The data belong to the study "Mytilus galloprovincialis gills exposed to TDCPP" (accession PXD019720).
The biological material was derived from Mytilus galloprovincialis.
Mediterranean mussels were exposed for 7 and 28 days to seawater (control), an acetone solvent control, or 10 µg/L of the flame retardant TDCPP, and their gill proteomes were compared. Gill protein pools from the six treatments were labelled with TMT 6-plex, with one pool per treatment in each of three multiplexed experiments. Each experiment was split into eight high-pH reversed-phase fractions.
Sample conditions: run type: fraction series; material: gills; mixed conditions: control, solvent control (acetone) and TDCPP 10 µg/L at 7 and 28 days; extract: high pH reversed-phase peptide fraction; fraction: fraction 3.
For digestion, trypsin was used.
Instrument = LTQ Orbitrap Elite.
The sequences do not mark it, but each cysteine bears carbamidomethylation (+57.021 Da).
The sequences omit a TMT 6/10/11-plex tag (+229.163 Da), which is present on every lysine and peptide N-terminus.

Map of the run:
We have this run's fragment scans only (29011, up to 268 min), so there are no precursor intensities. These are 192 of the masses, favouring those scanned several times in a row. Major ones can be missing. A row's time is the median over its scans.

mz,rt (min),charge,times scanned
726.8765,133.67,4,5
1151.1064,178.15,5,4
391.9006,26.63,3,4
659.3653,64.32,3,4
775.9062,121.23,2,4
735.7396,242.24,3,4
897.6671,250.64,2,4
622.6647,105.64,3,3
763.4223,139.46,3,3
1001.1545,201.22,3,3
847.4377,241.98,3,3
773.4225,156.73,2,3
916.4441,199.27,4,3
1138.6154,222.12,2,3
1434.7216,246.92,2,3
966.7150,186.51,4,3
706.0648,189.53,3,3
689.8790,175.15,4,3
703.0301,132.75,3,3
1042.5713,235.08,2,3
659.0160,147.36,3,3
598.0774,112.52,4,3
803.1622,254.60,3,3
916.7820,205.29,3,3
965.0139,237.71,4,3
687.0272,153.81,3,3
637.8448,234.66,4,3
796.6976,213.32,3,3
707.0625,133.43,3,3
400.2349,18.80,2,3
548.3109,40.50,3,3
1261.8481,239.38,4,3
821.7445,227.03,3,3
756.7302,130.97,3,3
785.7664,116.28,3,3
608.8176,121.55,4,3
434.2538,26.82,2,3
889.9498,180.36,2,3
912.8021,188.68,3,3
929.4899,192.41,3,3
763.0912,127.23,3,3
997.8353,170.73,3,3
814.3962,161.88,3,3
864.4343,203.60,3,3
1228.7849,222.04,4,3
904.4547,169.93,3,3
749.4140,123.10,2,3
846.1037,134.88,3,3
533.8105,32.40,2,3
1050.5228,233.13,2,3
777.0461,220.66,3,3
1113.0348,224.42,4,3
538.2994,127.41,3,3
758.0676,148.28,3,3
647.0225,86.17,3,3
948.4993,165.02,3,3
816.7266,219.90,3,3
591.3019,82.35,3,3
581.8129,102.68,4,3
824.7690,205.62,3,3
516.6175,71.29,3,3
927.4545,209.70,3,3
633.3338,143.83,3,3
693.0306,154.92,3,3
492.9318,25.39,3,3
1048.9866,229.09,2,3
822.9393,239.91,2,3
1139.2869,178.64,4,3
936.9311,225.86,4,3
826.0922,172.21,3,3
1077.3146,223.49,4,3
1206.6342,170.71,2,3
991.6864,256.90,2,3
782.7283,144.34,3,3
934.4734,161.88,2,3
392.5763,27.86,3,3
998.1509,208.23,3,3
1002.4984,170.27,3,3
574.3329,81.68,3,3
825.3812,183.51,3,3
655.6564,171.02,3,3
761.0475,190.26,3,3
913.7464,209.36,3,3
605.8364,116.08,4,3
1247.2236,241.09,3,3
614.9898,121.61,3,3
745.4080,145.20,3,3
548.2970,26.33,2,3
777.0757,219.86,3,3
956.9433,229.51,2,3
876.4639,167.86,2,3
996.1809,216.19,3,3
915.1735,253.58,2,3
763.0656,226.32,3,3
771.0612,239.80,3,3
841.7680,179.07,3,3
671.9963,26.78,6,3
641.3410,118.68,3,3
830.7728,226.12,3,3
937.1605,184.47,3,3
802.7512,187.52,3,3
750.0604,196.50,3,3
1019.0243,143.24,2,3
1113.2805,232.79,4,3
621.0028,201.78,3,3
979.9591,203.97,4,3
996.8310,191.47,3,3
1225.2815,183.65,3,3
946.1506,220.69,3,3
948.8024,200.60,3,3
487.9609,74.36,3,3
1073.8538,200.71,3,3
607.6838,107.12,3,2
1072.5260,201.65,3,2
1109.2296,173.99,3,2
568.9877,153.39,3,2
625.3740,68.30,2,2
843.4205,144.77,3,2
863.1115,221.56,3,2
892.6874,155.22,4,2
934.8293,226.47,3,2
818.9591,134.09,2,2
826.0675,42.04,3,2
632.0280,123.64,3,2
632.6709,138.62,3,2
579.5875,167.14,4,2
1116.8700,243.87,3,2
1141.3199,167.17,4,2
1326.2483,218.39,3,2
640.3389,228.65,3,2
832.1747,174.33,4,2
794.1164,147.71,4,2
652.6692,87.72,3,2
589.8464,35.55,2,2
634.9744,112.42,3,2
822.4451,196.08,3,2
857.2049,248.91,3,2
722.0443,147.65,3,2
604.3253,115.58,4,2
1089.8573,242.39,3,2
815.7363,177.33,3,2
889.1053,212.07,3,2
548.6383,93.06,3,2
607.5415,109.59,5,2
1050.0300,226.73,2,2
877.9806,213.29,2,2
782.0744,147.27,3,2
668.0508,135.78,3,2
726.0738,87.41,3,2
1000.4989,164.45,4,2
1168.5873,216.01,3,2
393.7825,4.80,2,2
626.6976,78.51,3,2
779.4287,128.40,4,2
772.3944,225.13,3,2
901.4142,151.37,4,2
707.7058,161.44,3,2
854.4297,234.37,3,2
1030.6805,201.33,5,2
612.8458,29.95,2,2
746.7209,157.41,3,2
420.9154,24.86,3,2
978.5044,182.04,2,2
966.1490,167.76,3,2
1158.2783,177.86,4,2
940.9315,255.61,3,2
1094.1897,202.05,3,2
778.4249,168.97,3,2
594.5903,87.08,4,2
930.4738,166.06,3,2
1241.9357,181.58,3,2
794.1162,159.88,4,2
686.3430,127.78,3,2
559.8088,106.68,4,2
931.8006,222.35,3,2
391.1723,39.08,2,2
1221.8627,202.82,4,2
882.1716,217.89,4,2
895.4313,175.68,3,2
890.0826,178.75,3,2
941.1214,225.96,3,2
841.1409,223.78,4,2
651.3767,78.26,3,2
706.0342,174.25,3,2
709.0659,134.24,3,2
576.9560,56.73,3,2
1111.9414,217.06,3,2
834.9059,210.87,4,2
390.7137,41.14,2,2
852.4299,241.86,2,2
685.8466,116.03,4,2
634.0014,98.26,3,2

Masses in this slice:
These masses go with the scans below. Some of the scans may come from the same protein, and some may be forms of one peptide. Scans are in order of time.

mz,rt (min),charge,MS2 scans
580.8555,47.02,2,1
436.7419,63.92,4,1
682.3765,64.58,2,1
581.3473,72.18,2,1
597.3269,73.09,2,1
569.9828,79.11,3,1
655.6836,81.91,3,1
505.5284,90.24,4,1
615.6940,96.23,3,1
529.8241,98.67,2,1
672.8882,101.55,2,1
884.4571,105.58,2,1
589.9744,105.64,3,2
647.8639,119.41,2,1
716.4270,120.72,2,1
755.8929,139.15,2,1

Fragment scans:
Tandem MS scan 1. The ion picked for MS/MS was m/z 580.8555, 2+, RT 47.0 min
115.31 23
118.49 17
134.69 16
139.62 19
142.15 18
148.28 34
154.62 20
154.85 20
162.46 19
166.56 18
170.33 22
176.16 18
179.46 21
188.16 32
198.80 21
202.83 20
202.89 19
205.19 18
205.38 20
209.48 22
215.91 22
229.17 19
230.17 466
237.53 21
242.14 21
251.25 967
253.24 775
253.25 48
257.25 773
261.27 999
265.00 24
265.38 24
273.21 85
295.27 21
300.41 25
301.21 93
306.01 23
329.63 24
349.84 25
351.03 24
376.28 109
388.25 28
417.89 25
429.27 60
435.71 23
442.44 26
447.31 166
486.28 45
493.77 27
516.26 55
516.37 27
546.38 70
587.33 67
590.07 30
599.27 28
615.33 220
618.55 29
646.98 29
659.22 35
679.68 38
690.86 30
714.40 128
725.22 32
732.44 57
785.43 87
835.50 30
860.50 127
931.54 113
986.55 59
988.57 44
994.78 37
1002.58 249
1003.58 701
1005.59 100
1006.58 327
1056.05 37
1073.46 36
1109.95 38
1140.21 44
Match: AQGEVAK
P(correct): 0.99
Alternative assignments: none close
From: Rab GDP dissociation inhibitor (MGAL_10B006587, A0A8B6BG90)
Annotation: tag ion at 230.17; b4 at 615.33; y2 at 447.31; b5 at 714.40; y6 at 860.50; y1 at 376.28; b1 at 301.21; b6 at 785.43; a1 at 273.21; y3 at 546.38; a4 at 587.33; b2 at 429.27; y5 at 732.44; b3 at 486.28

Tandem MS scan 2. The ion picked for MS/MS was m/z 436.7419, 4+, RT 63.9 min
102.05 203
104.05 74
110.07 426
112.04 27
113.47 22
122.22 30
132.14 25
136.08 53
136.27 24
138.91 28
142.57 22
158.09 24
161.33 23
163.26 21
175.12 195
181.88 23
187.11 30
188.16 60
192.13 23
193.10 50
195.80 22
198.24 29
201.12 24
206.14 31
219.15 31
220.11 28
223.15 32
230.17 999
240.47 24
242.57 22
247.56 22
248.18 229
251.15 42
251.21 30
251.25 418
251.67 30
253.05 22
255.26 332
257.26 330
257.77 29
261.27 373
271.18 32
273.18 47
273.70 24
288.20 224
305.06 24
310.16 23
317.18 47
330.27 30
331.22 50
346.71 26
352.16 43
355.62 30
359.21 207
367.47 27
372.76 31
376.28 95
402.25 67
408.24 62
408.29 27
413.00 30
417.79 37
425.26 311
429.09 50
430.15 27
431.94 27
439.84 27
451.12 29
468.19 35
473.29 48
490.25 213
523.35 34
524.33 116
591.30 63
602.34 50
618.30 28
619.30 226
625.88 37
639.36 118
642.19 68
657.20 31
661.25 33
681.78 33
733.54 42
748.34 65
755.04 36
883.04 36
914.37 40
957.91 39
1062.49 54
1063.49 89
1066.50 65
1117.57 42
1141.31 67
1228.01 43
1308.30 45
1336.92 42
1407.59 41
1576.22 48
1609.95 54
Match: EMEEKDVHIR
P(correct): 0.99
Alternative assignments: none close
From: Coiled-coil domain-containing protein 170 (MGAL_10B083858, A0A8B6BSQ3)
Annotation: tag ion at 230.17; H immonium at 110.07; y3 at 425.26; b3 at 619.30; y2 at 288.20; b2 at 490.25; b1 at 359.21; E immonium at 102.05; y1 at 175.12; y5 at 639.36; y4 at 524.33; M immonium at 104.05; b4 at 748.34; a3 at 591.30; y3-NH3 at 408.24; a1 at 331.22; int(EKD) at 602.34; int(DVH) at 352.16; y2-NH3 at 271.18; y1-NH3 at 158.09

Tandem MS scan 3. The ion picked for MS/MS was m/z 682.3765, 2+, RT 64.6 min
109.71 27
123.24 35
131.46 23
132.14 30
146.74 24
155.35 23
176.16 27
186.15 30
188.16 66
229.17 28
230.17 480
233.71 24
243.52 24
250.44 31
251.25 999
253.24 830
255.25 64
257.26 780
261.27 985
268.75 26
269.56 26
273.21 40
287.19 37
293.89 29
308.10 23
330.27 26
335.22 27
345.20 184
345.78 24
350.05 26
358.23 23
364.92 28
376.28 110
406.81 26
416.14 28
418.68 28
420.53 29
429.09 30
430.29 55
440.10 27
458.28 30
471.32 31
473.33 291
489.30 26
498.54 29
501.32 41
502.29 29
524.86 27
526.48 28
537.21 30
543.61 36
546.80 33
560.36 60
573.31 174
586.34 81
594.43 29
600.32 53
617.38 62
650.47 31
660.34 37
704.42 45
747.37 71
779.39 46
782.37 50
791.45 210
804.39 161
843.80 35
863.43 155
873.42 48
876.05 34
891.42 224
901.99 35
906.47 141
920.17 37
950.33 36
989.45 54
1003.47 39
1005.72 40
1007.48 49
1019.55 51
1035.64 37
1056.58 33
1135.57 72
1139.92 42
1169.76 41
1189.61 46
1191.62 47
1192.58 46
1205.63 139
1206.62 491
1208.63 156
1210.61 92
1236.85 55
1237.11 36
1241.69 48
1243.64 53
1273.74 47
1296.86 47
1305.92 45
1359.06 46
Match: DIDSSGSPK
P(correct): 0.99
Alternative assignments: none close
From: DNA topoisomerase 2 (MGAL_10B066694, A0A8B6FY98)
Annotation: tag ion at 230.17; y2 at 473.33; b7 at 891.42; y6 at 791.45; b1 at 345.20; b3 at 573.31; b6 at 804.39; a7 at 863.43; y7 at 906.47; y1 at 376.28; b5 at 747.37; y4 at 617.38; y3 at 560.36; a2 at 430.29; y8 at 1019.55; b7-H2O at 873.42; y5 at 704.42; b4 at 660.34; b2 at 458.28

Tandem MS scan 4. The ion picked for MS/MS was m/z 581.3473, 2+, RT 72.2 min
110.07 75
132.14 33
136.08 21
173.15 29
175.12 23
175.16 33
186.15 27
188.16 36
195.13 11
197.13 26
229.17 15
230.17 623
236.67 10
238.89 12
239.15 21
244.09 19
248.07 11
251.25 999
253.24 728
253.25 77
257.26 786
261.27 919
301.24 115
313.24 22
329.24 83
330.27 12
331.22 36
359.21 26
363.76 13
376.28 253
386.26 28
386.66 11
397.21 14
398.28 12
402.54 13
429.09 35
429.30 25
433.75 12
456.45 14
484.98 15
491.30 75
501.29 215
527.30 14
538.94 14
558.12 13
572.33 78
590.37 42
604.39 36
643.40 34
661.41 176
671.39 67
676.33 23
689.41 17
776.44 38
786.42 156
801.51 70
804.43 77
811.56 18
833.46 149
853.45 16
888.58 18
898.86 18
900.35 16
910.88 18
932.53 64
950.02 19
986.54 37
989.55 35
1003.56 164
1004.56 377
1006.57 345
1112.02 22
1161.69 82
Match: VGDAVDK
P(correct): 0.99
Alternative assignments: none close
From: Sorting nexin-2 (MGAL_10B019760, A0A8B6DEG7)
Annotation: tag ion at 230.17; y1 at 376.28; b3 at 501.29; y4 at 661.41; b6 at 786.42; y6 at 833.46; a1 at 301.24; b1 at 329.24; prec at 1161.69; b4 at 572.33; y2 at 491.30; b5 at 671.39; y3 at 590.37; y5 at 776.44; y4-H2O at 643.40; b2 at 386.26

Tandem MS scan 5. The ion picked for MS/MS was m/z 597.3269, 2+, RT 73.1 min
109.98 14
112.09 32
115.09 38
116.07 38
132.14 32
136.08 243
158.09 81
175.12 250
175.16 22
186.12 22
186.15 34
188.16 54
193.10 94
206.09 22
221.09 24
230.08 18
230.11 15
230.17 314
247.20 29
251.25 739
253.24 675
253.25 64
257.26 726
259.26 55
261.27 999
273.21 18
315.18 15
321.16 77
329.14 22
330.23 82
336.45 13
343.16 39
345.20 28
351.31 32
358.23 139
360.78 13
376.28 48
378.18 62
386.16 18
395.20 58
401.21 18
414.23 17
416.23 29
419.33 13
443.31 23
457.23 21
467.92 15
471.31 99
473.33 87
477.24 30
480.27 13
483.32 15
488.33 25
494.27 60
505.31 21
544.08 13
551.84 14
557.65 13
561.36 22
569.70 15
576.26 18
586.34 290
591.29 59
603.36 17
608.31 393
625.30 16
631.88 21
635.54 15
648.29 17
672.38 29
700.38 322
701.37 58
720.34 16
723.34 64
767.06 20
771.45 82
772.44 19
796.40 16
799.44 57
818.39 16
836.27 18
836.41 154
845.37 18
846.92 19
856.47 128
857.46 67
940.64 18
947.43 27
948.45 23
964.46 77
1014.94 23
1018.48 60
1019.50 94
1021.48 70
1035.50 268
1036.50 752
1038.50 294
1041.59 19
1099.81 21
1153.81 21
Match: QLDNVGYR
P(correct): 0.99
Alternative assignments: none close
From: Adducin (MGAL_10B092214, A0A8B6HF54)
Annotation: y5 at 608.31; b4 at 700.38; tag ion at 230.17; b3 at 586.34; y1 at 175.12; Y immonium at 136.08; b1 at 358.23; b6 at 856.47; b2 at 471.31; a1 at 330.23; y1-NH3 at 158.09; y2-NH3 at 321.16; y6 at 723.34; y3-NH3 at 378.18; y4 at 494.27; y5-NH3 at 591.29; y3 at 395.20; int(LDN) at 343.16; R-NH3 immonium at 112.09; y4-NH3 at 477.24; a2 at 443.31; int(DNV) at 329.14

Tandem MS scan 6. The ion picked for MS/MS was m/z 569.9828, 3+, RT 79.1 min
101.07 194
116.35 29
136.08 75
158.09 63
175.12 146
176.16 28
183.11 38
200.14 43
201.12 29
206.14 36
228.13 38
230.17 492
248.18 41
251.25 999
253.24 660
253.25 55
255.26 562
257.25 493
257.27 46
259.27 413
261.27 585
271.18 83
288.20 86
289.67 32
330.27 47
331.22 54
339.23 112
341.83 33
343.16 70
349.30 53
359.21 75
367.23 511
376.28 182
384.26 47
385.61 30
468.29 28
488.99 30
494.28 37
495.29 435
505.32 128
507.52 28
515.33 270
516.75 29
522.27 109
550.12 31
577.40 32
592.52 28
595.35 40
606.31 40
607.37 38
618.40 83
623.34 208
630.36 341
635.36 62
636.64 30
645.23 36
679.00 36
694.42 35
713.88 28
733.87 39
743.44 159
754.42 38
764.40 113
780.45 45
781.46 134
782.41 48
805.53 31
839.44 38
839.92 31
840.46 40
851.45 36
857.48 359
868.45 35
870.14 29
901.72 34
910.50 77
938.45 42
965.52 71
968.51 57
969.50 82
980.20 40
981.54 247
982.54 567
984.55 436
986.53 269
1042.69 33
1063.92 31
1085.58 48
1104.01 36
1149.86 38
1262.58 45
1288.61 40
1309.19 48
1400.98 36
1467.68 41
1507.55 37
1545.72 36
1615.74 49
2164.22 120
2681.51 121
Match: HQQVENLDVQLR
P(correct): 0.99
Alternative assignments: none close
From: Sorting nexin-2 (MGAL_10B019760, A0A8B6DEG7)
Annotation: b1 at 367.23; tag ion at 230.17; b2 at 495.29; y7 at 857.48; y5 at 630.36; y4 at 515.33; y8 at 986.53; b3 at 623.34; Q immonium at 101.07; y6 at 743.44; y1 at 175.12; a1 at 339.23; y2 at 288.20; y2-NH3 at 271.18; y8-NH3 at 969.50; int(VEN) at 343.16; y1-NH3 at 158.09; y8-H2O at 968.51; y9 at 1085.58; b3-NH3 at 606.31; y7-NH3 at 840.46; a3 at 595.35; b5 at 851.45

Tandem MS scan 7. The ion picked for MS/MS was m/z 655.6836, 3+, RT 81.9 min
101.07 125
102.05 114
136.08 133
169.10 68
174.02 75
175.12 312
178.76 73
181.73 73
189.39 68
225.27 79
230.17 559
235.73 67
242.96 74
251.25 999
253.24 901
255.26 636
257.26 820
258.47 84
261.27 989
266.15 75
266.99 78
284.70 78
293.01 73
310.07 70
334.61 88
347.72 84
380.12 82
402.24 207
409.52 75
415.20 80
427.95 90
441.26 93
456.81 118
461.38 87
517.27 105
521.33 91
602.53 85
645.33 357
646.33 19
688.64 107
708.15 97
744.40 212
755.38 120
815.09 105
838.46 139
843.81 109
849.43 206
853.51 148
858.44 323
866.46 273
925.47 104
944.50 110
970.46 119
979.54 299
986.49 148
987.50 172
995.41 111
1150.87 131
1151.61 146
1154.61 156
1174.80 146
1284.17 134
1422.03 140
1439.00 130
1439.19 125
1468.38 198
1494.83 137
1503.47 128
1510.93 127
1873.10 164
Match: RSYTELQNVQDQVR
P(correct): 0.99
Alternative assignments: none close
From: Coiled-coil domain-containing protein 170 (MGAL_10B083858, A0A8B6BSQ3)
Annotation: tag ion at 230.17; y5 at 645.33; y7 at 858.44; y1 at 175.12; b6 at 979.54; b5 at 866.46; y6 at 744.40; y3 at 402.24; b5-NH3 at 849.43; y8 at 986.49; a5 at 838.46; Y immonium at 136.08; Q immonium at 101.07; E immonium at 102.05; y4 at 517.27

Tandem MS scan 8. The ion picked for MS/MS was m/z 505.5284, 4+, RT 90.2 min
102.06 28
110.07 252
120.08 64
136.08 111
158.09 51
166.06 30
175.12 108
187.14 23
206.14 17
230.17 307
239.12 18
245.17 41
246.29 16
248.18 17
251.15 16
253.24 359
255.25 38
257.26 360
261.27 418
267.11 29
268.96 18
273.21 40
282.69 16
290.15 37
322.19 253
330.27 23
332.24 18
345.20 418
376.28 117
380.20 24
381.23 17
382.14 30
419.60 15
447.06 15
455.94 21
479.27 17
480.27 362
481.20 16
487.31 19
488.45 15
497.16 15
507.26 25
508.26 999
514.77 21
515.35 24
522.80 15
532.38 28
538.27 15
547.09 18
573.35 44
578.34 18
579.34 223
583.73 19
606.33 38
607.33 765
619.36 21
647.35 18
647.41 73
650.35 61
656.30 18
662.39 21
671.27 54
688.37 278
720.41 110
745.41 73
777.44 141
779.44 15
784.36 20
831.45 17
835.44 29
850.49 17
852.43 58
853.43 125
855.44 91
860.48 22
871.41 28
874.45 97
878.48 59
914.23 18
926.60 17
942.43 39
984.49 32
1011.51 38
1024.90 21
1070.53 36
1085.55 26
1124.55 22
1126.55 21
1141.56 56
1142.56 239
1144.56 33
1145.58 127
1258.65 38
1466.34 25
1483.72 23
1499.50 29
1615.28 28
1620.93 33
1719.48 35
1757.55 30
Match: DYVIGTLHEDDRK
P(correct): 0.99
Alternative assignments: none close
From: Cytochrome b5 (MGAL_10B048882, A0A8B6BJ68)
Annotation: b2 at 508.26; b3 at 607.33; b1 at 345.20; a2 at 480.27; tag ion at 230.17; H immonium at 110.07; a3 at 579.34; b5 at 777.44; y1 at 376.28; Y immonium at 136.08; b4 at 720.41; y5-NH3 at 874.45; y4-NH3 at 745.41; y3 at 647.41; y9(2+) at 650.35; b6 at 878.48; y6-NH3 at 1011.51; int(HED) at 382.14; int(HE) at 267.11; y2 at 532.38; E immonium at 102.06; int(LHE) at 380.20; y2-NH3 at 515.35; b6-H2O at 860.48; y6(2+) at 514.77; int(HE-CO) at 239.12; a6 at 850.49; int(LH) at 251.15; int(HEDD) at 497.16

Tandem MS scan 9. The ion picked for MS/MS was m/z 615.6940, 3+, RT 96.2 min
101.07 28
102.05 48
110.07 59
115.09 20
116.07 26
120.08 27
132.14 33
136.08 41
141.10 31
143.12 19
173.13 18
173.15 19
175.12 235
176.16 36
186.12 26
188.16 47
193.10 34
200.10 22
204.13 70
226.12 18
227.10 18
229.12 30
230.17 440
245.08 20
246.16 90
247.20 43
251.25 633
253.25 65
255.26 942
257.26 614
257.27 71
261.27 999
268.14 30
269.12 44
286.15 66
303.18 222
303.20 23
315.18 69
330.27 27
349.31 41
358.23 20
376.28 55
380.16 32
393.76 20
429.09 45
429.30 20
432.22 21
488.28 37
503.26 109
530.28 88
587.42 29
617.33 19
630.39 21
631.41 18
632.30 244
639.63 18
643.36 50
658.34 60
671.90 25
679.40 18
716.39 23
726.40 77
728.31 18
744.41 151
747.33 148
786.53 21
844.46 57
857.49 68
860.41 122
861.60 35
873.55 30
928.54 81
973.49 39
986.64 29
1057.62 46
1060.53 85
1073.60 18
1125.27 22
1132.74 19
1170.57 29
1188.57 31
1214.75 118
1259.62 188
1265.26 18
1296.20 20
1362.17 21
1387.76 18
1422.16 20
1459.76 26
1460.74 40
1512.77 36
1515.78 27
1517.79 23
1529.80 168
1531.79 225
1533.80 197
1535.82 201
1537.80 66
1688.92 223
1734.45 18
Match: QNADKIVELEAR selected as M+1
P(correct): 0.80
Alternative assignments: none close
From: Coiled-coil domain-containing protein 170 (MGAL_10B083858, A0A8B6BSQ3), if the peptide is right
Annotation: tag ion at 230.17; y1 at 175.12; y2 at 246.16; b4 at 658.34; E immonium at 102.05; y4 at 488.28; Q immonium at 101.07; y6 at 716.39; b1 at 358.23; y5 at 617.33

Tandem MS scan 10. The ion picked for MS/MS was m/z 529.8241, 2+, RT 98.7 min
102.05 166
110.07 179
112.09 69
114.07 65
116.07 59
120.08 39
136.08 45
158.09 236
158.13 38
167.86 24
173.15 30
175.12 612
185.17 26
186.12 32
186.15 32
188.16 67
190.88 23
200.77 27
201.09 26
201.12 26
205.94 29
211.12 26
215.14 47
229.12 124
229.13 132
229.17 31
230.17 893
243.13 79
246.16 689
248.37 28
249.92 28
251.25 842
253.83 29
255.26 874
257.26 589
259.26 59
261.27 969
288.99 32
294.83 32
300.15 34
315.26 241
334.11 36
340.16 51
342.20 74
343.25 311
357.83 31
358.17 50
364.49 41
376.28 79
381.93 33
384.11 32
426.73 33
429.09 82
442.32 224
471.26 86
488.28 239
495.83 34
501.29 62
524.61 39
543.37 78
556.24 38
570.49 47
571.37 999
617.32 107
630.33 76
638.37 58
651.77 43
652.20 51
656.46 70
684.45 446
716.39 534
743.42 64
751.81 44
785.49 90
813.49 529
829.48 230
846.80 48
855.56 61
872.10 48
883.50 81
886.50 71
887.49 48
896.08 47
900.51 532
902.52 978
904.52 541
Match: IVELEAR
P(correct): 0.99
Alternative assignments: none close
From: Coiled-coil domain-containing protein 170 (MGAL_10B083858, A0A8B6BSQ3)
Annotation: b3 at 571.37; tag ion at 230.17; y2 at 246.16; y1 at 175.12; y6 at 716.39; b5 at 813.49; b4 at 684.45; b1 at 343.25; a1 at 315.26; y4 at 488.28; y1-NH3 at 158.09; b2 at 442.32; E immonium at 102.05; y2-NH3 at 229.13; y5 at 617.32; a5 at 785.49; y4-NH3 at 471.26; a3 at 543.37; int(VEL) at 342.20; a4 at 656.46; R-NH3 immonium at 112.09; y3-NH3 at 358.17

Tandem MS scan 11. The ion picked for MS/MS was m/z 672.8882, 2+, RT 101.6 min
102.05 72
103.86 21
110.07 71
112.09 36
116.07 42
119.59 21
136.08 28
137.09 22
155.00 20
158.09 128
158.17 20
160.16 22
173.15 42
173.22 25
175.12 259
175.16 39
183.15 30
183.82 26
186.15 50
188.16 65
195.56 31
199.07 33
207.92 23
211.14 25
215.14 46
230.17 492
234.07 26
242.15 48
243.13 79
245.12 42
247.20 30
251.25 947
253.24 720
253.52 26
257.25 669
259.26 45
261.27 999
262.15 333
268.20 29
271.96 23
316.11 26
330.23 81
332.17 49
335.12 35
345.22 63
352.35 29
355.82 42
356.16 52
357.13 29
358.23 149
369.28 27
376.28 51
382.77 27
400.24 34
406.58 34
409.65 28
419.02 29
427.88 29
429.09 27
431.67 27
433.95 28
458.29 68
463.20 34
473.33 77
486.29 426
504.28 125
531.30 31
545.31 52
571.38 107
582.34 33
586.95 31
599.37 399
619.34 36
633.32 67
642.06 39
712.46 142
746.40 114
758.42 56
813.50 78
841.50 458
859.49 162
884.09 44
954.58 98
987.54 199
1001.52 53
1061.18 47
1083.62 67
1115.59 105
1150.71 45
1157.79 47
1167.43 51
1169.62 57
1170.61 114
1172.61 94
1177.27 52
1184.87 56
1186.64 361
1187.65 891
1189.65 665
Match: QQIIELESR
P(correct): 0.99
Alternative assignments: none close
From: Coiled-coil domain-containing protein 170 (MGAL_10B083858, A0A8B6BSQ3)
Annotation: tag ion at 230.17; b5 at 841.50; b2 at 486.29; b3 at 599.37; y2 at 262.15; y1 at 175.12; y8 at 987.54; y7 at 859.49; b1 at 358.23; b4 at 712.46; y1-NH3 at 158.09; y4 at 504.28; y6 at 746.40; a3 at 571.38; b6 at 954.58; a1 at 330.23; a5 at 813.50; E immonium at 102.05; a2 at 458.29; b7 at 1083.62; y5 at 633.32; y2-NH3 at 245.12; R-NH3 immonium at 112.09; b3-NH3 at 582.34

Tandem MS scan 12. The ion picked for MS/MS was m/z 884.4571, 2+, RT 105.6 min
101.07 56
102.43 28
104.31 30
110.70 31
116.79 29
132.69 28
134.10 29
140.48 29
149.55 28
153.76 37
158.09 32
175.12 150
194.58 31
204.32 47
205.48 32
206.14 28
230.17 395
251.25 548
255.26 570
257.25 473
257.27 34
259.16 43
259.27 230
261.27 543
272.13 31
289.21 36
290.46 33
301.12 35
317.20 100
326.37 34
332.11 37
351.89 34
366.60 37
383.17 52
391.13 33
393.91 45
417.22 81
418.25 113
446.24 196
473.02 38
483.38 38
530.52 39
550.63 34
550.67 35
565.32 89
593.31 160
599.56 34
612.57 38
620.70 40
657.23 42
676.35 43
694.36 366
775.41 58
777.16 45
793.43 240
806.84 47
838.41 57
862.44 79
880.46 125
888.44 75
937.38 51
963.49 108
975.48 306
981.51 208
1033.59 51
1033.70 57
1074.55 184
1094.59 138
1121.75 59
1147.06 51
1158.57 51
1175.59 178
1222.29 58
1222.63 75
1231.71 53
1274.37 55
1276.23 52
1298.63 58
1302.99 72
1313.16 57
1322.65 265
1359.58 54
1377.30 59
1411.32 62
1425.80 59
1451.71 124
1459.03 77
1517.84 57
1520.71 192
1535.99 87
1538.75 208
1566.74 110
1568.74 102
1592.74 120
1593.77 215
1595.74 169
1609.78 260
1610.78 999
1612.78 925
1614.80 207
Match: SEFTVSTLQEQNR
P(correct): 0.99
Alternative assignments: none close
From: Coiled-coil domain-containing protein 170 (MGAL_10B083858, A0A8B6BSQ3)
Annotation: tag ion at 230.17; b4 at 694.36; y8 at 975.48; y11 at 1322.65; b5 at 793.43; b7 at 981.51; b2 at 446.24; y9 at 1074.55; y10 at 1175.59; b3 at 593.31; y1 at 175.12; b8 at 1094.59; b6 at 880.46; y12 at 1451.71; a2 at 418.25; b7-H2O at 963.49; b1 at 317.20; a3 at 565.32; y3 at 417.22; b6-H2O at 862.44; y7 at 888.44; b9 at 1222.63; b5-H2O at 775.41; Q immonium at 101.07; y10-NH3 at 1158.57; b4-H2O at 676.35; a1 at 289.21; y1-NH3 at 158.09; y2-NH3 at 272.13

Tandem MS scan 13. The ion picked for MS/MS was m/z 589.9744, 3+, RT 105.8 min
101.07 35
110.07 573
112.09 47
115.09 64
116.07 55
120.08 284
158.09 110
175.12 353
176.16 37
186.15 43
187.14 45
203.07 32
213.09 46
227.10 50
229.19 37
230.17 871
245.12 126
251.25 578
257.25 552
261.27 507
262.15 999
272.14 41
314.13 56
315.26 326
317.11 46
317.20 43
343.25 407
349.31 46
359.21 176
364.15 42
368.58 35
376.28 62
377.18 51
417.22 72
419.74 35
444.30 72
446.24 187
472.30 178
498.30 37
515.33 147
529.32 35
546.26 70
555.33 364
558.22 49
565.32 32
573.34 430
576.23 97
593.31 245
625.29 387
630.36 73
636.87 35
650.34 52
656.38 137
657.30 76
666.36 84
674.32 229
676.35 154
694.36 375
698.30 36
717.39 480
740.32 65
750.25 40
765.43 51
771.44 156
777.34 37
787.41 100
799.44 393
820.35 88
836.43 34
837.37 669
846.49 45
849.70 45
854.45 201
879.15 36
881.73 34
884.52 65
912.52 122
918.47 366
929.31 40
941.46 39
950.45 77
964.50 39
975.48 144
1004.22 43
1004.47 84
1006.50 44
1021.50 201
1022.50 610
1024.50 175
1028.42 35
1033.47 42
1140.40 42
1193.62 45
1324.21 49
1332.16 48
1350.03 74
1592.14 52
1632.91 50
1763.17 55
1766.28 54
Same neutral mass as scan 12, at another charge and at about the same time. Shared peaks include that scan's b1, b2, b3, b4, y1, y3 and y8.
Match: SEFTVSTLQEQNR
P(correct): 0.99
Alternative assignments: none close
From: Coiled-coil domain-containing protein 170 (MGAL_10B083858, A0A8B6BSQ3)
Annotation: tag ion at 230.17; b4 at 694.36; y1 at 175.12; F immonium at 120.08; b3 at 593.31; y5 at 674.32; b2 at 446.24; b4-H2O at 676.35; y8 at 975.48; y1-NH3 at 158.09; y6 at 787.41; a4 at 666.36; y5-NH3 at 657.30; y3 at 417.22; y4 at 546.26; R-NH3 immonium at 112.09; b1 at 317.20; y2-NH3 at 272.14; Q immonium at 101.07; a3 at 565.32

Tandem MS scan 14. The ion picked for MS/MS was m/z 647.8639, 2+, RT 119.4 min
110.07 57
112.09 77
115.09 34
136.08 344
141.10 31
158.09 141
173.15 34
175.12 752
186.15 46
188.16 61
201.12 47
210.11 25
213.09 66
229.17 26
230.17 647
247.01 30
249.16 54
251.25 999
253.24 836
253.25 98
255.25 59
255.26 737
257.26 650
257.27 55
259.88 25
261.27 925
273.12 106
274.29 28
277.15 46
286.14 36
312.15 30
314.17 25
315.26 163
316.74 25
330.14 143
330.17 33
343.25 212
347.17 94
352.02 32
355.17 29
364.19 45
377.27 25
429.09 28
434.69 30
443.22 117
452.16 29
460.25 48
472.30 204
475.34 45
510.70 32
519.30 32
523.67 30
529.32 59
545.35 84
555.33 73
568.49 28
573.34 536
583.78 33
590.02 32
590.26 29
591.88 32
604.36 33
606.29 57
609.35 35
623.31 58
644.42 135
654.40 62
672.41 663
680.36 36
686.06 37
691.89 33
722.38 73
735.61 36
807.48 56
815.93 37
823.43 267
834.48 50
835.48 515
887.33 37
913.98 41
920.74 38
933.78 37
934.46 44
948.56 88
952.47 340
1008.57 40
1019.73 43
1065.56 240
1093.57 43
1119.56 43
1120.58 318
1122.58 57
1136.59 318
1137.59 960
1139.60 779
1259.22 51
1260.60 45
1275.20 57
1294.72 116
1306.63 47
Match: LETVYLGDR
P(correct): 0.99
Alternative assignments: none close
From: Coiled-coil domain-containing protein 170 (MGAL_10B083858, A0A8B6BSQ3)
Annotation: y1 at 175.12; b4 at 672.41; tag ion at 230.17; b3 at 573.34; b5 at 835.48; Y immonium at 136.08; y8 at 952.47; y7 at 823.43; b1 at 343.25; b2 at 472.30; a1 at 315.26; y3-NH3 at 330.14; y1-NH3 at 158.09; a4 at 644.42; y4-NH3 at 443.22; prec at 1294.72; y2-NH3 at 273.12; y3 at 347.17; b6 at 948.56; a3 at 545.35; R-NH3 immonium at 112.09; y6 at 722.38; b3-H2O at 555.33; b4-H2O at 654.40; y5 at 623.31; y5-NH3 at 606.29; a5 at 807.48; y4 at 460.25; int(TVY) at 364.19; y8-H2O at 934.46; int(LGD) at 286.14; int(ETV) at 330.17; int(ETV-H2O) at 312.15

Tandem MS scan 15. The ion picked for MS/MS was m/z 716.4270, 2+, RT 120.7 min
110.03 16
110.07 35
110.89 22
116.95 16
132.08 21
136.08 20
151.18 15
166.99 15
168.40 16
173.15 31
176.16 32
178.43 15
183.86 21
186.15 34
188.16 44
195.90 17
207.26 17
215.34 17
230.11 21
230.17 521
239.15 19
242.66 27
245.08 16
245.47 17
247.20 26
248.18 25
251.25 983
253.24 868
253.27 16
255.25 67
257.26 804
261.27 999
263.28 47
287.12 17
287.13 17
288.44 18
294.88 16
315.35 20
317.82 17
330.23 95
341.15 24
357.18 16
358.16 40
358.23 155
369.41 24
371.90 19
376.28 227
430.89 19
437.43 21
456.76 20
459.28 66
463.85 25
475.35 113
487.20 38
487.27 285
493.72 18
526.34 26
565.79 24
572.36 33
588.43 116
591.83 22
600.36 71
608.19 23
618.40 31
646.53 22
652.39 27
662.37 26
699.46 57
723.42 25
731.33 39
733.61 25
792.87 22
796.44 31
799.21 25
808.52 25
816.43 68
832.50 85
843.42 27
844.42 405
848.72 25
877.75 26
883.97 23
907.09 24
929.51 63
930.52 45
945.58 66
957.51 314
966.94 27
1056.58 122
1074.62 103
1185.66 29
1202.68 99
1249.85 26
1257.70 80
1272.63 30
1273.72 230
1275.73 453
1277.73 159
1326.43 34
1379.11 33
Match: QEIDELVK
P(correct): 0.98
Alternative assignments: none close
From: Coiled-coil domain-containing protein 170 (MGAL_10B083858, A0A8B6BSQ3)
Annotation: tag ion at 230.17; b5 at 844.42; b6 at 957.51; b2 at 487.27; y1 at 376.28; b1 at 358.23; b7 at 1056.58; y3 at 588.43; y2 at 475.35; y7 at 1074.62; a1 at 330.23; y5 at 832.50; b3 at 600.36; a5 at 816.43; a2 at 459.28; y6 at 945.58; a6 at 929.51; y4-H2O at 699.46; int(EID) at 358.16; int(EIDE) at 487.20; a3 at 572.36

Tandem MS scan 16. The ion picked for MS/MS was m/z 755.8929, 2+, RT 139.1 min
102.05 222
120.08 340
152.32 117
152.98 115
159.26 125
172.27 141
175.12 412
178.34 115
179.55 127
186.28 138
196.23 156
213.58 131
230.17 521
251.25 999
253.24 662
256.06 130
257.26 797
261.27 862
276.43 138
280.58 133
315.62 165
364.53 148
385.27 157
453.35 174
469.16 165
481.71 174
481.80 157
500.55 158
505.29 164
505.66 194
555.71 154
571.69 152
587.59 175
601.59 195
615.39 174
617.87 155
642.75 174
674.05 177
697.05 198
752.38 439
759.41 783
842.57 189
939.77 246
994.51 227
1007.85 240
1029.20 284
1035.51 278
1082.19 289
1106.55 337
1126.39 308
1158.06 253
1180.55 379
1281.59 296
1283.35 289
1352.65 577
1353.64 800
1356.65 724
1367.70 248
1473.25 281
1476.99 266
Match: TGELEFEAVMR
P(correct): 0.98
Alternative assignments: none close
From: Adducin (MGAL_10B092214, A0A8B6HF54)
Annotation: b5 at 759.41; tag ion at 230.17; y6 at 752.38; y1 at 175.12; y10 at 1180.55; F immonium at 120.08; b8 at 1106.55; b7 at 1035.51; y8 at 994.51; E immonium at 102.05

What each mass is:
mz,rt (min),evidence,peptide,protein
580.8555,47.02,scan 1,AQGEVAK,Rab GDP dissociation inhibitor (A0A8B6BG90)
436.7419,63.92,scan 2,EMEEKDVHIR,Coiled-coil domain-containing protein 170 (A0A8B6BSQ3)
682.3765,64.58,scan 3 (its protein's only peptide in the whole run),DIDSSGSPK,DNA topoisomerase 2 (A0A8B6FY98) (rests on one peptide)
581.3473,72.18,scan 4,VGDAVDK,Sorting nexin-2 (A0A8B6DEG7)
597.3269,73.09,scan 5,QLDNVGYR,Adducin (A0A8B6HF54)
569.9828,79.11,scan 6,HQQVENLDVQLR,Sorting nexin-2 (A0A8B6DEG7)
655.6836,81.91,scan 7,RSYTELQNVQDQVR,Coiled-coil domain-containing protein 170 (A0A8B6BSQ3)
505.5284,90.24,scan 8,DYVIGTLHEDDRK,Cytochrome b5 (A0A8B6BJ68)
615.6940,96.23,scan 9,QNADKIVELEAR selected as M+1 (uncertain),"Coiled-coil domain-containing protein 170 (A0A8B6BSQ3), if the peptide is right"
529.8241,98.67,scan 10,IVELEAR,Coiled-coil domain-containing protein 170 (A0A8B6BSQ3)
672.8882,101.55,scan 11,QQIIELESR,Coiled-coil domain-containing protein 170 (A0A8B6BSQ3)
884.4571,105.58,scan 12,SEFTVSTLQEQNR,Coiled-coil domain-containing protein 170 (A0A8B6BSQ3)
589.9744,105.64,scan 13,SEFTVSTLQEQNR,Coiled-coil domain-containing protein 170 (A0A8B6BSQ3)
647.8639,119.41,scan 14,LETVYLGDR,Coiled-coil domain-containing protein 170 (A0A8B6BSQ3)
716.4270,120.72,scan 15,QEIDELVK,Coiled-coil domain-containing protein 170 (A0A8B6BSQ3)
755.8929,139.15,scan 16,TGELEFEAVMR,Adducin (A0A8B6HF54)

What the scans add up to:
- Scans 2, 7, 10, 11, 12, 13, 14 and 15: 7 peptides of Coiled-coil domain-containing protein 170 (MGAL_10B083858, A0A8B6BSQ3). These scans cover residues 82-95, 134-142, 172-181, 206-214, 225-237, 243-249 and 683-690 of its 861 residues. Scan 9 may belong here too.
- Scans 4 and 6: 2 peptides of Sorting nexin-2 (MGAL_10B019760, A0A8B6DEG7). These scans cover residues 295-301 and 317-328 of its 526 residues.
- Scans 5 and 16: 2 peptides of Adducin (MGAL_10B092214, A0A8B6HF54). These scans cover residues 356-374 of its 956 residues.